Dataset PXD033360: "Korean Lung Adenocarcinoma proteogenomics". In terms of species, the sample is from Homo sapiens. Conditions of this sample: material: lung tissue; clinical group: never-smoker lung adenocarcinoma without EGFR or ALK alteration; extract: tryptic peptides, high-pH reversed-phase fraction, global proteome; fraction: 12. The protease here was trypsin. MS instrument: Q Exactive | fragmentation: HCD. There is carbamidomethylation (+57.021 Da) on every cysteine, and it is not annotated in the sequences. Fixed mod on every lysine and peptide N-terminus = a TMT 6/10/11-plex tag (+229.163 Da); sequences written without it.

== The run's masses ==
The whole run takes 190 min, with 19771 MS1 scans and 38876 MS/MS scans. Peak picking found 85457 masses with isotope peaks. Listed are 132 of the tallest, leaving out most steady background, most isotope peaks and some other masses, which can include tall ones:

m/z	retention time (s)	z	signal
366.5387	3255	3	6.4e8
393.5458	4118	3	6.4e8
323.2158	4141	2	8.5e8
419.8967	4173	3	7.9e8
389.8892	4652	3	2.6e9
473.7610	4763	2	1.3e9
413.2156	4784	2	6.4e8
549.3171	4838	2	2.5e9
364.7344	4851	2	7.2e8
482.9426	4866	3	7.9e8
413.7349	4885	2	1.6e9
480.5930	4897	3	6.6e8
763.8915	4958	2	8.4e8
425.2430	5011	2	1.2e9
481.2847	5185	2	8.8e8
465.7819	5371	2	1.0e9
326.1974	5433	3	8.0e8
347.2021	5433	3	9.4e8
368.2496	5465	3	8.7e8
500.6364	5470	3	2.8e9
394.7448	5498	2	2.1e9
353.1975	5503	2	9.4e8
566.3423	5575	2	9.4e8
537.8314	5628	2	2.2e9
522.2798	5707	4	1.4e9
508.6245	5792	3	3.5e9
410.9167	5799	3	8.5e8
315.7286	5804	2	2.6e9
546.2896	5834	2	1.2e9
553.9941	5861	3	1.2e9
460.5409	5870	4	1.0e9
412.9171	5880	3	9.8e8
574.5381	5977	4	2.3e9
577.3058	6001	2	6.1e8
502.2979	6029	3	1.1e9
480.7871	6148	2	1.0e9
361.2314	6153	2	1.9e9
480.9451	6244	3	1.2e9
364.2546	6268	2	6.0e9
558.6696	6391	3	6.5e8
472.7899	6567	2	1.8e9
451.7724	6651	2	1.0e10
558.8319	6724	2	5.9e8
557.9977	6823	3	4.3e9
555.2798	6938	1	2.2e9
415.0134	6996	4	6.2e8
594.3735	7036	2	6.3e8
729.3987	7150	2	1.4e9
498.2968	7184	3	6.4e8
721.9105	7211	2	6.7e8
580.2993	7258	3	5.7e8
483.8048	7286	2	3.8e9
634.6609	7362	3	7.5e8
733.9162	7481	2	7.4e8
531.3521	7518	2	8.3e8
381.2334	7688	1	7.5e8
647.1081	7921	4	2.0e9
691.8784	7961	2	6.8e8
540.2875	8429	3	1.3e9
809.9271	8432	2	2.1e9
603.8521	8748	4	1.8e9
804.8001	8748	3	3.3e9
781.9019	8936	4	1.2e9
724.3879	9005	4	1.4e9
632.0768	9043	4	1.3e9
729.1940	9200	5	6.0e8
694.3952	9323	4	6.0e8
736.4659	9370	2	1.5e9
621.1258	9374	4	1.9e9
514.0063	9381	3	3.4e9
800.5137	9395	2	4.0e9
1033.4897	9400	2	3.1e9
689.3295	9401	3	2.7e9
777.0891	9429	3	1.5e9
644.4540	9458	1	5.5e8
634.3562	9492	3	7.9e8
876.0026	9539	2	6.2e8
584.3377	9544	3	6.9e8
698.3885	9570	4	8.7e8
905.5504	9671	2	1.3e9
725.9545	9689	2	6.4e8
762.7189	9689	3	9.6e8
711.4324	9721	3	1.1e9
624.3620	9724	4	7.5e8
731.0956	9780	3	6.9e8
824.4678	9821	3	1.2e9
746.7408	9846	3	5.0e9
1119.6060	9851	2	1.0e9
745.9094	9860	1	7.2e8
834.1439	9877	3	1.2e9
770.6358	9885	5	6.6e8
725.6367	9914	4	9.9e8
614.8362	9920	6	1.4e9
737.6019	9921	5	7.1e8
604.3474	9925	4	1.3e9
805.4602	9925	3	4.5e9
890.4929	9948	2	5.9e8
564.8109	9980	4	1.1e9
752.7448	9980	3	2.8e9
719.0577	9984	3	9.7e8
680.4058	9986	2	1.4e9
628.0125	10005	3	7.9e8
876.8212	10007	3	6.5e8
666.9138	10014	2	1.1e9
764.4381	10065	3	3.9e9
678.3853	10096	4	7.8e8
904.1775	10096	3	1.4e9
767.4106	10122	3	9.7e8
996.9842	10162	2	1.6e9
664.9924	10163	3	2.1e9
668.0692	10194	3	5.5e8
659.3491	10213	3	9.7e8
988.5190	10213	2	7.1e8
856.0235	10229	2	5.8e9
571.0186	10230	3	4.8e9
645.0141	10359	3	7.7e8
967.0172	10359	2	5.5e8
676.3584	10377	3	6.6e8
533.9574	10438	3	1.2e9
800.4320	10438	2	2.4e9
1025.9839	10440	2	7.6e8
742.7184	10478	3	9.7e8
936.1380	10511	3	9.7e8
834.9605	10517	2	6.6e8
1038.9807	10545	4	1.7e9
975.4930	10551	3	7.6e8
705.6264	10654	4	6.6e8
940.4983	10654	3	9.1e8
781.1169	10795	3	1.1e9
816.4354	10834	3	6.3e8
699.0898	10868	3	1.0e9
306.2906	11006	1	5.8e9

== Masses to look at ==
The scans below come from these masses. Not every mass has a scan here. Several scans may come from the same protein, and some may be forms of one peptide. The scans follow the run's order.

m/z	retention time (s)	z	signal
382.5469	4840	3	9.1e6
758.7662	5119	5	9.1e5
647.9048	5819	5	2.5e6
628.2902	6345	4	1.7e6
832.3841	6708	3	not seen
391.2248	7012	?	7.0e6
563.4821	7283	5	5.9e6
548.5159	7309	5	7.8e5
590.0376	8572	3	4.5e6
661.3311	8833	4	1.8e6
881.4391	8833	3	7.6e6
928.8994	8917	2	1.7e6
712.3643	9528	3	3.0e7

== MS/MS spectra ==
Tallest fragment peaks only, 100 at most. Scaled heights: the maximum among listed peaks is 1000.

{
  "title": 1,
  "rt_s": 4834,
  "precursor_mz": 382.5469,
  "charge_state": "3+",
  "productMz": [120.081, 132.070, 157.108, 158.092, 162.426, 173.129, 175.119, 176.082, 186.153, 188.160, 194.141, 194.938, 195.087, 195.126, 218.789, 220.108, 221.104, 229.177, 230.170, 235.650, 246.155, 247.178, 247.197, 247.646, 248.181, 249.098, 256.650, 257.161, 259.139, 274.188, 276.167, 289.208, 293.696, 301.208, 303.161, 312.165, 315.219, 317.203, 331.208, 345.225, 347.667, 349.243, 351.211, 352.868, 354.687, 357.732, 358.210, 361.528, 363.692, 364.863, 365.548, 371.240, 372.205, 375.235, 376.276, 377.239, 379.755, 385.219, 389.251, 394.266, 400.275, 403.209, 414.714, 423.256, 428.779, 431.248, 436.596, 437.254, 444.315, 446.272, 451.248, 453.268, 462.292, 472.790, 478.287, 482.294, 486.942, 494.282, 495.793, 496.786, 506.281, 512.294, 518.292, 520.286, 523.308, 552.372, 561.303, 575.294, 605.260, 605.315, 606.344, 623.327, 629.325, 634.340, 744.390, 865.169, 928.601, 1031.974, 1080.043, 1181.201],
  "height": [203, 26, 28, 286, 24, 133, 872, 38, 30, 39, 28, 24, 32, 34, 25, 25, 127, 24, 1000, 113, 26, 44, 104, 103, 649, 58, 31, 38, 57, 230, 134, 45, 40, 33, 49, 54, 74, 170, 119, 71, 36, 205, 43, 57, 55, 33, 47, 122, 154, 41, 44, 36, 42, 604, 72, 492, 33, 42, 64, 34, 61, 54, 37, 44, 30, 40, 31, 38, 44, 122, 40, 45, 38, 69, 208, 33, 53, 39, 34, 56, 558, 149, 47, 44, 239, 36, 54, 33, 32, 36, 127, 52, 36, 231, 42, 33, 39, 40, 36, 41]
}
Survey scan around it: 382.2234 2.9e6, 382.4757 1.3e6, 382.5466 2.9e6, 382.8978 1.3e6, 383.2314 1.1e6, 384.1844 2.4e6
Explained peaks: y1 = 175.119, y2 = 274.188, y3 = 375.235, y4 = 512.294, y4(2+) = 256.650, b1 = 377.239, b2 = 506.281, b3 = 634.340, y1-H2O = 157.108, y1-NH3 = 158.092, y2-NH3 = 257.161, y3-NH3 = 358.210, y4-H2O = 494.282, y4-H2O(2+) = 247.646, y5-NH3 = 623.327, y5-NH3(2+) = 312.165, a1 = 349.243, a2 = 478.287, a3 = 606.344, immonium F = 120.081, tag ion = 230.170
Proposed sequence: FEQHTVR
Match confidence: almost certain
Protein: Mitofusin-2 (MFN2, O95140)

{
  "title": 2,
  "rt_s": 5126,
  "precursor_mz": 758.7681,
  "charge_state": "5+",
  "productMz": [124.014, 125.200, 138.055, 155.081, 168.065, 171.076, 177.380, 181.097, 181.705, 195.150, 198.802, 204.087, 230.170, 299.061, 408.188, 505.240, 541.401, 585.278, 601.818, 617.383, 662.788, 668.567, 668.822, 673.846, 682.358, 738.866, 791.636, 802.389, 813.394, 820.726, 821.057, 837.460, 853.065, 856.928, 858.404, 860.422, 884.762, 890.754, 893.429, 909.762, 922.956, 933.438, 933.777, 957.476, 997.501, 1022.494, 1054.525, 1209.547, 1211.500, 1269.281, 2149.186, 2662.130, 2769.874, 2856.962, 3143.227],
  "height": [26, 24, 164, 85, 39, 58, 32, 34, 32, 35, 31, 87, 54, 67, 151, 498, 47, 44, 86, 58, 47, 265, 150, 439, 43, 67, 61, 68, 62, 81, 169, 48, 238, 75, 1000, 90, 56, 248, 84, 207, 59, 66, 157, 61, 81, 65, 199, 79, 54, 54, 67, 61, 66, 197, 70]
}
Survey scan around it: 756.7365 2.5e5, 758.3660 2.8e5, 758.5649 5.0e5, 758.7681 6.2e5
Explained peaks: none
Proposed sequence: not identified

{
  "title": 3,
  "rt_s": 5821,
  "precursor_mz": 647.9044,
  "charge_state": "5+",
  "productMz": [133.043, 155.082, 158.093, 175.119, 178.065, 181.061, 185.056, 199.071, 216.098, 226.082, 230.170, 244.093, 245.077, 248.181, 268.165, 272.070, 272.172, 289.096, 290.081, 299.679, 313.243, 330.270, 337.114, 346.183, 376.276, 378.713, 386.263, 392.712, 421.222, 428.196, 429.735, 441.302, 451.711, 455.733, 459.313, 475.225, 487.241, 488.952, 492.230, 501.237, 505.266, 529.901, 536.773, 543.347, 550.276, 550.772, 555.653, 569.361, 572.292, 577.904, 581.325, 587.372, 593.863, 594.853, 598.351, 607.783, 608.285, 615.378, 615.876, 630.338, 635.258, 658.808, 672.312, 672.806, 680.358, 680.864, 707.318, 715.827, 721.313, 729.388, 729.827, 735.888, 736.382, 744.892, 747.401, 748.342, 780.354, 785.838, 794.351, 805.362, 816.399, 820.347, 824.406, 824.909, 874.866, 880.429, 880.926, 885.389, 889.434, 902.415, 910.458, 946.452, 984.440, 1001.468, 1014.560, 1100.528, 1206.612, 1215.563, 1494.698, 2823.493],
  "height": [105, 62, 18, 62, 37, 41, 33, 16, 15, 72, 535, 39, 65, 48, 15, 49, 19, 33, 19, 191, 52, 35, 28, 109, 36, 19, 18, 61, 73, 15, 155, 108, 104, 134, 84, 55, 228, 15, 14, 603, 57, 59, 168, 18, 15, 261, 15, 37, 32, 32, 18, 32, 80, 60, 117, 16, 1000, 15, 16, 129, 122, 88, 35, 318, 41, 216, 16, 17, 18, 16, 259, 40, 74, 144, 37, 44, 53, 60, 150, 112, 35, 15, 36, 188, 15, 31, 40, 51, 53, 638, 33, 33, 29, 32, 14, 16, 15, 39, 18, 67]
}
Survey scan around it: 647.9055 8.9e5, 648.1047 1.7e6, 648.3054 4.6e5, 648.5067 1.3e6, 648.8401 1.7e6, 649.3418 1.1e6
Explained peaks: y1 = 175.119, y3 = 346.183, y4 = 475.225, y5 = 635.258, y6 = 748.342, y7 = 805.362, y8 = 902.415, y8(2+) = 451.711, y9(2+) = 630.338, y10(2+) = 680.864, y11(2+) = 744.892, y12(2+) = 824.909, y12(3+) = 550.276, y13(2+) = 889.434, y14(2+) = 946.452, b3 = 598.351, b3(2+) = 299.679, b5(2+) = 392.712, b6(2+) = 421.222, b7 = 1001.468, b7(2+) = 501.237, b8 = 1100.528, b8(2+) = 550.772, b9 = 1215.563, b9(2+) = 608.285, b10(2+) = 672.806, b11(2+) = 729.827, b12(2+) = 794.351, y1-NH3 = 158.093, y8-NH3 = 885.389, y11-H2O(2+) = 735.888, y11-NH3(2+) = 736.382, y12-NH3(2+) = 816.399, y13-H2O(2+) = 880.429, b3-NH3 = 581.325, b6-NH3 = 824.406, b7-NH3 = 984.440, b7-H2O(2+) = 492.230, b11-NH3(2+) = 721.313, b12-NH3(2+) = 785.838, int(PG) = 155.082, int(EN-CO) = 216.098, int(EN-H2O) = 226.082, int(EN) = 244.093, int(DE) = 245.077, int(PGI) = 268.165, int(EC-H2O) = 272.070, int(CQ) = 289.096, int(EC) = 290.081, int(PGIC) = 428.196, int(TK-H2O) = 441.302, int(TK) = 459.313, int(QTK-H2O) = 569.361, int(QTK) = 587.372, int(CQTK) = 747.401, immonium C(cam) = 133.043, tag ion = 230.170, y13-H2O(2+) 13C = 880.926
Proposed sequence: RPDGEGCVDENECQTKPGICENGR
Match confidence: almost certain
Protein: Fibrillin-1 (FBN1, P35555)

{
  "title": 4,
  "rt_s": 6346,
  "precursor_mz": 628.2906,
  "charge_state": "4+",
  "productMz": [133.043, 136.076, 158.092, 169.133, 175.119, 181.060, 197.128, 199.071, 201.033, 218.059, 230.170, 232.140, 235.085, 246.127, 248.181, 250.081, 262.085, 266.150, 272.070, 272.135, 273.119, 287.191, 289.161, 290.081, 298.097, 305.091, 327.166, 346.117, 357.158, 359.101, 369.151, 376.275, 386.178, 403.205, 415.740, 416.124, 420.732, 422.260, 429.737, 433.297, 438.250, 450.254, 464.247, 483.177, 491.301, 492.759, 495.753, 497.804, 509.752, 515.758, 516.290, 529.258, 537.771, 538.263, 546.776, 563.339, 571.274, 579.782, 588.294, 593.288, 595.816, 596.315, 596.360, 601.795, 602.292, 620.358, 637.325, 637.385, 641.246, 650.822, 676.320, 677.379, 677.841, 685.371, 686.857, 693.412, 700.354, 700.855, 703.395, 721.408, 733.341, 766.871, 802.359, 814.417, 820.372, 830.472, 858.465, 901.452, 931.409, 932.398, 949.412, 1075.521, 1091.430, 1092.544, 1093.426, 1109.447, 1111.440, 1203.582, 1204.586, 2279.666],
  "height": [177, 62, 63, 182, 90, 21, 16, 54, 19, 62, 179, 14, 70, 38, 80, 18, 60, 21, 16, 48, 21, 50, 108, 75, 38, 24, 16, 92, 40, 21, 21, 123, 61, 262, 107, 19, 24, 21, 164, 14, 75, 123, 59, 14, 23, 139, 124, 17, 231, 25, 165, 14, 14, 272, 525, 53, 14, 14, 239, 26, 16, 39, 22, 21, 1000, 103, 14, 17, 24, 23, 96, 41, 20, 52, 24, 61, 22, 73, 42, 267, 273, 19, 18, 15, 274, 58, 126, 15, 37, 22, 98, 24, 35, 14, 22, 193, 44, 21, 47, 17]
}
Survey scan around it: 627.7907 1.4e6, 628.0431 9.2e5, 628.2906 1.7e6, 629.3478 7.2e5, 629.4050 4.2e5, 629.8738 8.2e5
Explained peaks: y1 = 175.119, y2 = 232.140, y3 = 289.161, y4 = 403.205, y5 = 516.290, y6 = 676.320, y7 = 733.341, y8 = 820.372, y9 = 949.412, y10 = 1109.447, b1 = 287.191, b2 = 450.254, b3 = 563.339, b4 = 620.358, b5 = 721.408, b6 = 858.465, b6(2+) = 429.737, b7(2+) = 509.752, b8 = 1075.521, b8(2+) = 538.263, b9 = 1203.582, b9(2+) = 602.292, b10(2+) = 650.822, b11(2+) = 700.354, y1-NH3 = 158.092, y3-NH3 = 272.135, y4-NH3 = 386.178, y8-H2O = 802.359, y9-H2O = 931.409, y10-H2O = 1091.430, b5-H2O = 703.395, b6-H2O(2+) = 420.732, b8-H2O(2+) = 529.258, b9-H2O(2+) = 593.288, a2 = 422.260, a5 = 693.412, a6 = 830.472, int(PV-CO) = 169.133, int(PV) = 197.128, int(CG) = 218.059, int(CE-CO) = 262.085, int(CE-H2O) = 272.070, int(CE) = 290.081, int(HC) = 298.097, int(SGC) = 305.091, int(CGQ) = 346.117, int(PVC) = 357.158, int(HCGQ) = 483.177, immonium C(cam) = 133.043, immonium Y = 136.076, tag ion = 230.170, b11(2+) 13C = 700.855, b9 13C = 1204.586
Proposed sequence: GYIGTHCGQPVCESGCLNGGR selected as M+2
Match confidence: almost certain
Protein: Fibrillin-1 (FBN1, P35555)

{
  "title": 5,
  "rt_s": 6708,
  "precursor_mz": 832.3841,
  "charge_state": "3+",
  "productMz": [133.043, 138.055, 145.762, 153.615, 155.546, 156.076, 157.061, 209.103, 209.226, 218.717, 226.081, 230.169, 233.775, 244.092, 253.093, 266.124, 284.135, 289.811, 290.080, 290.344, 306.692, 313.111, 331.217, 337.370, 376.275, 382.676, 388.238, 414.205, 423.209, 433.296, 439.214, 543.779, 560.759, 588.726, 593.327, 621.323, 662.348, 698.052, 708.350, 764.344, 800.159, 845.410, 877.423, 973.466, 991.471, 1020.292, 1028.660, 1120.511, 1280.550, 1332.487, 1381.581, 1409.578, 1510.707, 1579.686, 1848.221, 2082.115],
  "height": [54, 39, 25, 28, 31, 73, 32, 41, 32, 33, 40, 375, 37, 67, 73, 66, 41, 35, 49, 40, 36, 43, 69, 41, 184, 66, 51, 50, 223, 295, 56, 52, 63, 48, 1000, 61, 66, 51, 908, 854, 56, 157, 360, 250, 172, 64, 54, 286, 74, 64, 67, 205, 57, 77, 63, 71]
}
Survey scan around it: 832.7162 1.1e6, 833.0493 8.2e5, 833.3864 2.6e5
Explained peaks: y1 = 376.275, y2 = 433.296, y3 = 593.327, y4 = 708.350, y5 = 845.410, y5(2+) = 423.209, y7 = 973.466, y8(2+) = 543.779, b1 = 331.217, b2 = 388.238, b5 = 764.344, b6 = 877.423, b7 = 991.471, b8 = 1120.511, b9 = 1280.550, b10 = 1409.578, b12 = 1579.686, a10 = 1381.581, int(AH) = 209.103, int(NE-H2O) = 226.081, int(NE) = 244.092, int(HN(deam)) = 253.093, int(GAH) = 266.124, int(EC) = 290.080, immonium C(cam) = 133.043, tag ion = 230.169
Proposed sequence: TGCTDINECEIGAHN(deam)CGK
Match confidence: almost certain
Protein: Fibrillin-1 (FBN1, P35555)

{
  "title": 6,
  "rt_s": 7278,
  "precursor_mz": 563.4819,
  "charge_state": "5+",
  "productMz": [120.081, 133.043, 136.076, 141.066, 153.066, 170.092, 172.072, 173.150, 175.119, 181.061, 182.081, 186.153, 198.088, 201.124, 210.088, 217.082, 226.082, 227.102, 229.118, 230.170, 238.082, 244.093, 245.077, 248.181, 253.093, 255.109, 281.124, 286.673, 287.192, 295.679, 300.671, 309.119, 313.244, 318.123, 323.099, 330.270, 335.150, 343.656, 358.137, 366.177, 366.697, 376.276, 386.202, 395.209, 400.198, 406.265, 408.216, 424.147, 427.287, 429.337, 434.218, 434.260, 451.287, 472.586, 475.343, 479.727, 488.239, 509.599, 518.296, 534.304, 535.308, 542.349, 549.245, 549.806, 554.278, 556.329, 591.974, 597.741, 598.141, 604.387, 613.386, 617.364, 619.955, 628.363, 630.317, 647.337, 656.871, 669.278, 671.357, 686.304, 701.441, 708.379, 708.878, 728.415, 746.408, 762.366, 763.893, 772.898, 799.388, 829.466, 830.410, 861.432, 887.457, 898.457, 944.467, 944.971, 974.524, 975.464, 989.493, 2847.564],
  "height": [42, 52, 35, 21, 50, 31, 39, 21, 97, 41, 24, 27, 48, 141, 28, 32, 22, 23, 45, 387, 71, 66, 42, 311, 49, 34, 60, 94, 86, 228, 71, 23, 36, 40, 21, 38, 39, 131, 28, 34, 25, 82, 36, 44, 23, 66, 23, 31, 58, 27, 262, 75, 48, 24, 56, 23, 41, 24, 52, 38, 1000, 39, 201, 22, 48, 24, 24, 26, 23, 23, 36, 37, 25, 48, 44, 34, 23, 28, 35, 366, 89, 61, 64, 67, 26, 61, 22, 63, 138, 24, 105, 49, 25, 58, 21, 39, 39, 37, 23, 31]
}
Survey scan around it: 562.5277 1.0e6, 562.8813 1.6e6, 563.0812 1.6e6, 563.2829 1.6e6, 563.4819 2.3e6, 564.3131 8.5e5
Explained peaks: y1 = 175.119, y2 = 335.150, y3 = 434.218, y4 = 549.245, y5 = 686.304, y5(2+) = 343.656, y6 = 799.388, y6(2+) = 400.198, y7 = 898.457, y8(2+) = 628.363, y9(2+) = 708.379, y9(3+) = 472.586, y10(2+) = 772.898, y11(2+) = 830.410, y13(2+) = 944.467, b1 = 287.192, b2 = 434.260, y2-NH3 = 318.123, y5-NH3 = 669.278, y10-H2O(2+) = 763.893, a2 = 406.265, int(GAD) = 244.093, int(NGAD) = 358.137, int(IHD) = 366.177, int(CKV) = 617.364, int(ECK) = 647.337, int(ECKV) = 746.408, int(DECK) = 762.366, immonium F = 120.081, immonium C(cam) = 133.043, tag ion = 230.170, y9(2+) 13C = 708.878, y13(2+) 13C = 944.971
Proposed sequence: GFM(ox)TNGADIDECKVIHDVCR selected as M+2
Match confidence: highly likely
Also possible: GFM(ox)TN(deam)GADIDECKVIHDVCR selected as M+1, less likely
Protein: Fibrillin-1 (FBN1, P35555)

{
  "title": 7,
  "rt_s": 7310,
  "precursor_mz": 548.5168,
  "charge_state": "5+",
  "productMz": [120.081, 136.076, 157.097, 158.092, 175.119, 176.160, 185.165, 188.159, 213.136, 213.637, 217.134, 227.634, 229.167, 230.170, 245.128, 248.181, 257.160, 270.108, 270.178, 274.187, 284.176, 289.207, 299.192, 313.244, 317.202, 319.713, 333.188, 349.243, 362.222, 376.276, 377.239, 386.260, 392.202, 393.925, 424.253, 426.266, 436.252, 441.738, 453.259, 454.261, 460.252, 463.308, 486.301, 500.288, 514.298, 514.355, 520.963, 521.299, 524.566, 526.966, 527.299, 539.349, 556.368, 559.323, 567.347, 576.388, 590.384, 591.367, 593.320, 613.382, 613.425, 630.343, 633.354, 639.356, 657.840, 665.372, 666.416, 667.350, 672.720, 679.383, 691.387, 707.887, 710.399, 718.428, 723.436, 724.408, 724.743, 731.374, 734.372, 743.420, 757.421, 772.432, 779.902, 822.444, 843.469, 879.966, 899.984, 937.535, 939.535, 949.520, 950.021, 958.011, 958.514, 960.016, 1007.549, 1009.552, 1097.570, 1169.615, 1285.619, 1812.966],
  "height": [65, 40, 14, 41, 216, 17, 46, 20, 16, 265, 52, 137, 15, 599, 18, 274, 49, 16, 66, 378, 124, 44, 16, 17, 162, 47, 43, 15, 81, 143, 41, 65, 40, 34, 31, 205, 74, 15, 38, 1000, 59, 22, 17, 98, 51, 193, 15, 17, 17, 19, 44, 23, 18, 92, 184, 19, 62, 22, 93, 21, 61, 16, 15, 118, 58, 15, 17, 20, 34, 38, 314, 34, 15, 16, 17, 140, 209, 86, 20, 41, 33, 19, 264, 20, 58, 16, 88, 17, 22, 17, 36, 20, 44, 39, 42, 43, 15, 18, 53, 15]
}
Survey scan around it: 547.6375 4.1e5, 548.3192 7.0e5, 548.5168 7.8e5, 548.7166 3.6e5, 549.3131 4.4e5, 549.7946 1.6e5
Explained peaks: y1 = 175.119, y2 = 274.187, y4 = 460.252, y5 = 559.323, y7 = 772.432, y8 = 843.469, y9(2+) = 500.288, y11(2+) = 593.320, y12(2+) = 657.840, y13(2+) = 731.374, y14(2+) = 779.902, y15(3+) = 639.356, y17(3+) = 691.387, y18(3+) = 724.408, b1 = 317.202, b2 = 454.261, b2(2+) = 227.634, b3 = 567.347, b3(2+) = 284.176, b4 = 666.416, b5 = 723.436, b5(2+) = 362.222, b7(2+) = 590.384, b7(3+) = 393.925, y1-NH3 = 158.092, y2-NH3 = 257.160, y10-NH3 = 1097.570, y15-H2O(2+) = 949.520, y15-NH3(2+) = 950.021, b2-H2O = 436.252, b13-NH3(2+) = 939.535, a1 = 289.207, a2 = 426.266, a3 = 539.349, int(VG) = 157.097, int(PF-CO) = 217.134, int(PF) = 245.128, int(GVK) = 514.355, int(VGVK) = 613.425, immonium F = 120.081, tag ion = 230.170, y18(3+) 13C = 724.743
Proposed sequence: SHLVGVKPFEADRANVVGEVR selected as M+1
Match confidence: almost certain
Protein: Protein transport protein Sec16A (SEC16A, O15027)

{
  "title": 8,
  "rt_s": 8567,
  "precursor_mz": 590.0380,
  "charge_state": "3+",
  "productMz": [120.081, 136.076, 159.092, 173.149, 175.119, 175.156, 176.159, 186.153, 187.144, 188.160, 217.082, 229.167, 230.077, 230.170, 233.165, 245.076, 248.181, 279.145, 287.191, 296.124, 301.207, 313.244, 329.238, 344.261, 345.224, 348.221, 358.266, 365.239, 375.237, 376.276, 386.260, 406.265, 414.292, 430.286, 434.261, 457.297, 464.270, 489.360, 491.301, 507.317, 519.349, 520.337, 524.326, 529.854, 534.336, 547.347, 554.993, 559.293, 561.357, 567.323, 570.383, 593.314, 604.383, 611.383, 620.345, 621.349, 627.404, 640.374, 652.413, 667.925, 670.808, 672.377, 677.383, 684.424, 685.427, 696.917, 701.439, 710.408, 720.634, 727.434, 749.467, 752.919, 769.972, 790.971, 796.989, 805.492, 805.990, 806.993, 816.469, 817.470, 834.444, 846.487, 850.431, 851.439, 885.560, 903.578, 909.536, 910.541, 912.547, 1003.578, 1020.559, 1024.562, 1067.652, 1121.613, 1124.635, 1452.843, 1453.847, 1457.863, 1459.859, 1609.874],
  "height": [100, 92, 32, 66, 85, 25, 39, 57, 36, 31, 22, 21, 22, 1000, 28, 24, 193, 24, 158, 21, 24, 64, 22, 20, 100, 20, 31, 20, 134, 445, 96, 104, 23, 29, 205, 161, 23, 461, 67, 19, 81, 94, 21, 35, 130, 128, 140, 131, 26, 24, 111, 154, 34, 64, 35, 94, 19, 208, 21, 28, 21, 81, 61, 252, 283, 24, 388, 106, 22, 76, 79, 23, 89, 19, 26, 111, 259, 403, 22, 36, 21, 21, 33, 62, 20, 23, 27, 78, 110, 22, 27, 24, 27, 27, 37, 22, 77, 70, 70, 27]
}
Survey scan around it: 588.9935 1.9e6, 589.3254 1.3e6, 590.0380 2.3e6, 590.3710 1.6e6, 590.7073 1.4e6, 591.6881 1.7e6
Explained peaks: y1 = 376.276, y2 = 489.360, y3 = 604.383, y4 = 701.439, y5(2+) = 529.854, y6(2+) = 611.383, y7(2+) = 667.925, b1 = 287.191, b2 = 434.261, b3 = 547.347, b4 = 710.408, b5(2+) = 534.336, b7(2+) = 640.374, b8(2+) = 696.917, y1-H2O = 358.266, a2 = 406.265, a3 = 519.349, immonium F = 120.081, immonium Y = 136.076, tag ion = 230.170
Proposed sequence: GFIYKPDLK
Match confidence: almost certain
Protein: Fibrillin-1 (FBN1, P35555)
Apparently also in the isolation window: GVAINMVTEEDK [z=3] - b2 = 386.260, b3 = 457.297, y2 = 491.301, b4 = 570.383, y3 = 620.345, b5 = 684.424, y5 = 850.431

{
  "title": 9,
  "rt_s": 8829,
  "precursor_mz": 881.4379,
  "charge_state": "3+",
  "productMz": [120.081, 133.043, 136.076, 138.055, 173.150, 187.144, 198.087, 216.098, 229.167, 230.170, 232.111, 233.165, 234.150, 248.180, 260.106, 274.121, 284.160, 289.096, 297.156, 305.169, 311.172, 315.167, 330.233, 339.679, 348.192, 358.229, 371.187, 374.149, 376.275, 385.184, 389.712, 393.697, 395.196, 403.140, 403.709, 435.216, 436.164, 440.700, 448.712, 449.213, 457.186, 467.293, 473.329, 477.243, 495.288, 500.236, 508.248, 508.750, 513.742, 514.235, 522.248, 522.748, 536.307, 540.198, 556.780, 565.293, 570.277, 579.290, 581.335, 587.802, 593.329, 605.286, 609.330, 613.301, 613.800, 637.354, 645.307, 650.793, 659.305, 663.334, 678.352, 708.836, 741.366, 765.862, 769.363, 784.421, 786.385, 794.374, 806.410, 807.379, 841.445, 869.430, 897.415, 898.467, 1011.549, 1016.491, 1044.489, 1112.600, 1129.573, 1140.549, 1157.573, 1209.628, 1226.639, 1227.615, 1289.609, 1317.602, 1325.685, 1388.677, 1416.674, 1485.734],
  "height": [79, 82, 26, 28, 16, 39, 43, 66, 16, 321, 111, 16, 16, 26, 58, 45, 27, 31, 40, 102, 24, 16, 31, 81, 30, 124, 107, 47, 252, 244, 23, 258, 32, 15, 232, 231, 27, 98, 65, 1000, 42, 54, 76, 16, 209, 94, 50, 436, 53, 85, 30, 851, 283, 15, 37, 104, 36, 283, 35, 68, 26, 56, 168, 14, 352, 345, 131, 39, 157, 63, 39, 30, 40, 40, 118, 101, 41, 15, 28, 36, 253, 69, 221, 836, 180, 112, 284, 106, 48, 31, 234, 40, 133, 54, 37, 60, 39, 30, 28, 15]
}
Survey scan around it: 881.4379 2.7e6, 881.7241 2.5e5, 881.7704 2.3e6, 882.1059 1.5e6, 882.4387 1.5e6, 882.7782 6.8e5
Explained peaks: y1 = 376.275, y2 = 536.307, y3 = 637.354, y4 = 784.421, y5 = 841.445, y6 = 898.467, y7 = 1011.549, y8 = 1112.600, y9 = 1226.639, y11 = 1485.734, b1 = 358.229, b2 = 495.288, b3 = 609.330, b3(2+) = 305.169, b4 = 769.363, b4(2+) = 385.184, b5 = 897.415, b5(2+) = 449.213, b6 = 1044.489, b6(2+) = 522.748, b7 = 1157.573, b7(2+) = 579.290, b8 = 1317.602, b8(2+) = 659.305, b9 = 1416.674, b9(2+) = 708.836, b10(2+) = 765.862, b5-NH3(2+) = 440.700, b6-H2O(2+) = 513.742, b6-NH3(2+) = 514.235, b7-NH3 = 1140.549, b8-NH3(2+) = 650.793, b11-H2O(2+) = 807.379, a1 = 330.233, a2 = 467.293, a3 = 581.335, a4 = 741.366, a5 = 869.430, a6 = 1016.491, a7 = 1129.573, a8 = 1289.609, a9 = 1388.677, int(NT-H2O) = 198.087, int(NT) = 216.098, int(CV-CO) = 232.111, int(CV) = 260.106, int(LC) = 274.121, int(CQ) = 289.096, int(VNT-H2O) = 297.156, int(VNT) = 315.167, int(CVN) = 374.149, int(NCQ) = 403.140, int(CQF) = 436.164, int(HNCQ) = 540.198, immonium F = 120.081, immonium C(cam) = 133.043, tag ion = 230.170
Proposed sequence: QHNCQFLCVNTIGGFTCK
Match confidence: highly likely
Also possible: QHNCQFLCVNTLGGFTCK, less likely
Protein: Fibrillin-1 (FBN1, P35555) (or a close relative)

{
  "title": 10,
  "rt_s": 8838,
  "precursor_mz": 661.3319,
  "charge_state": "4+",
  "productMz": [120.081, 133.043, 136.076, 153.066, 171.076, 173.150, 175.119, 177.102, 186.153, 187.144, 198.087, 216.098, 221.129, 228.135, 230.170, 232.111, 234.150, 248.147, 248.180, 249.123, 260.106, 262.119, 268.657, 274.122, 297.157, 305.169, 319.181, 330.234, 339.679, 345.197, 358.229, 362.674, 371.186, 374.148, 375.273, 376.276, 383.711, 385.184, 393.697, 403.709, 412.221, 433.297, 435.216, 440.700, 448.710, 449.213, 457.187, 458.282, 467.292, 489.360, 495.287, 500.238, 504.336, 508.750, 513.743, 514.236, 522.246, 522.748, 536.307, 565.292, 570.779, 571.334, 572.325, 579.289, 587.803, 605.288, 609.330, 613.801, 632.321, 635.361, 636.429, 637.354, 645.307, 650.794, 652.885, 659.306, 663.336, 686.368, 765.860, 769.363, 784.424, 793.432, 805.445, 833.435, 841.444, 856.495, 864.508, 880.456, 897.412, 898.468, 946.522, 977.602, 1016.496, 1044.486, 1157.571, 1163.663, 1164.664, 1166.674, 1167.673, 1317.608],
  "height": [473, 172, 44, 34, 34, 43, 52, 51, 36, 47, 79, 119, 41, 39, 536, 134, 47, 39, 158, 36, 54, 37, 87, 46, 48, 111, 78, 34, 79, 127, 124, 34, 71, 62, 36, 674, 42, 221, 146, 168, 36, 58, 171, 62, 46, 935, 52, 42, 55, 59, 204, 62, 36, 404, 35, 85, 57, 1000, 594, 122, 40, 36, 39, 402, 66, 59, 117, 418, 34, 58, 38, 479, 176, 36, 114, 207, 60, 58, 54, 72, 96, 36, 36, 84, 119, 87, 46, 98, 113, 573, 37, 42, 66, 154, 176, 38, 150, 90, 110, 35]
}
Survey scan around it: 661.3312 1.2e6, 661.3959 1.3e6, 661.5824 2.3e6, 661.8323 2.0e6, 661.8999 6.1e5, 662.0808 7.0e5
The same neutral mass as scan 9, in a different charge state and at about the same time. Recurring here: that scan's b8(2+), b10(2+), y1, y2, y3, y4, y5 and y6.
Explained peaks: y1 = 376.276, y2 = 536.307, y2(2+) = 268.657, y3 = 637.354, y3(2+) = 319.181, y4 = 784.424, y5 = 841.444, y6 = 898.468, b1 = 358.229, b2 = 495.287, b2(2+) = 248.147, b3 = 609.330, b3(2+) = 305.169, b4 = 769.363, b4(2+) = 385.184, b5 = 897.412, b5(2+) = 449.213, b6 = 1044.486, b6(2+) = 522.748, b7 = 1157.571, b7(2+) = 579.289, b8 = 1317.608, b8(2+) = 659.306, b10(2+) = 765.860, y4-H2O(2+) = 383.711, y5-H2O(2+) = 412.221, y6-H2O = 880.456, b5-NH3(2+) = 440.700, b6-H2O(2+) = 513.743, b6-NH3(2+) = 514.236, b7-NH3(2+) = 570.779, b8-NH3(2+) = 650.794, a1 = 330.234, a2 = 467.292, a6 = 1016.496, int(NT-H2O) = 198.087, int(NT) = 216.098, int(FT-CO) = 221.129, int(IGG) = 228.135, int(CV-CO) = 232.111, int(FT) = 249.123, int(CV) = 260.106, int(GGF) = 262.119, int(LC) = 274.122, int(CVN) = 374.148, immonium F = 120.081, immonium C(cam) = 133.043, tag ion = 230.170
Proposed sequence: QHNCQFLCVNTIGGFTCK
Match confidence: highly likely
Also possible: QHNCQFLCVNTLGGFTCK, less likely
Protein: Fibrillin-1 (FBN1, P35555) (or a close relative)
Apparently also in the isolation window: DLNNFIK [z=2] - b2 = 458.282, y2 = 489.360, b3 = 572.325, y3 = 636.429, b4 = 686.368, b5 = 833.435, b6 = 946.522, y6 = 977.602

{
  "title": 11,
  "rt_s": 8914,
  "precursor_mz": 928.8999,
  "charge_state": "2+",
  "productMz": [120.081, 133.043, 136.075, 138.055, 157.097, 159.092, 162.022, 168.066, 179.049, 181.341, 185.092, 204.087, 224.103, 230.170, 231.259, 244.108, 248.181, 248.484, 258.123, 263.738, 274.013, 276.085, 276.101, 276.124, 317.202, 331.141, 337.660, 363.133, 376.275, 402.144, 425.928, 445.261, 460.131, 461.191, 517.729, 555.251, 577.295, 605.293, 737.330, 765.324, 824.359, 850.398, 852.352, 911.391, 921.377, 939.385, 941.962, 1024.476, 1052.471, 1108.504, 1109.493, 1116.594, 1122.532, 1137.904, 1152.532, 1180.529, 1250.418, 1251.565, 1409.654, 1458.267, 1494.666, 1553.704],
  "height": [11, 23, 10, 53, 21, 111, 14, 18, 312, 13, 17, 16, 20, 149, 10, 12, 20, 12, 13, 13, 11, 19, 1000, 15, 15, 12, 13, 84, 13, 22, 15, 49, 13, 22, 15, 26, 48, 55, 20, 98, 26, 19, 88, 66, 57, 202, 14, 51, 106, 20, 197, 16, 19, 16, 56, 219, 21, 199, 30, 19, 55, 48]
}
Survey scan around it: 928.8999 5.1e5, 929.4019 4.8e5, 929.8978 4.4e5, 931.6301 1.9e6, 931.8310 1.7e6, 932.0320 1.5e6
Explained peaks: y1 = 179.049, y2 = 276.101, y3 = 363.133, b1 = 317.202, b2 = 445.261, b3 = 605.293, b4 = 765.324, b5 = 852.352, b6 = 939.385, b7 = 1052.471, b8 = 1109.493, b9 = 1180.529, b10 = 1251.565, b12 = 1494.666, y4-H2O = 402.144, b6-H2O = 921.377, a3 = 577.295, a4 = 737.330, a5 = 824.359, a6 = 911.391, a7 = 1024.476, a9 = 1152.532, int(SP-CO) = 157.097, int(SP) = 185.092, int(WG) = 244.108, int(AW) = 258.123, int(WGS) = 331.141, immonium C(cam) = 133.043, immonium W = 159.092, tag ion = 230.170
Proposed sequence: SQCCSSLGAAWGSPC
Match confidence: almost certain
Protein: Fibrillin-1 (FBN1, P35555)

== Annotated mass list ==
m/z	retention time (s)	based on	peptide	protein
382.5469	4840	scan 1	FEQHTVR	MFN2
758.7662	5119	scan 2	unknown	-
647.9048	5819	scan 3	RPDGEGCVDENECQTKPGICENGR	FBN1
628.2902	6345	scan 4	GYIGTHCGQPVCESGCLNGGR selected as M+2	FBN1
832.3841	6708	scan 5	TGCTDINECEIGAHN(deam)CGK	FBN1
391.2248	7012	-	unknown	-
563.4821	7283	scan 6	GFM(ox)TNGADIDECKVIHDVCR selected as M+2	FBN1
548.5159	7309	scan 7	SHLVGVKPFEADRANVVGEVR selected as M+1	SEC16A
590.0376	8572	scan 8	GFIYKPDLK	FBN1
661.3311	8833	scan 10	QHNCQFLCVNTIGGFTCK	FBN1 (or a close relative)
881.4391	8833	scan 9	QHNCQFLCVNTIGGFTCK	FBN1 (or a close relative)
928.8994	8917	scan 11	SQCCSSLGAAWGSPC	FBN1
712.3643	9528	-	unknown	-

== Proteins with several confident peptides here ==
- Scans 3, 4, 5, 6, 8, 9, 10 and 11: 7 peptides of Fibrillin-1 (FBN1, P35555). These scans cover residues 139-159, 795-803, 873-887, 1318-1335, 2283-2306, 2395-2414 and 2493-2510 of its 2871 residues. 1 of the peptides could also come from a close relative.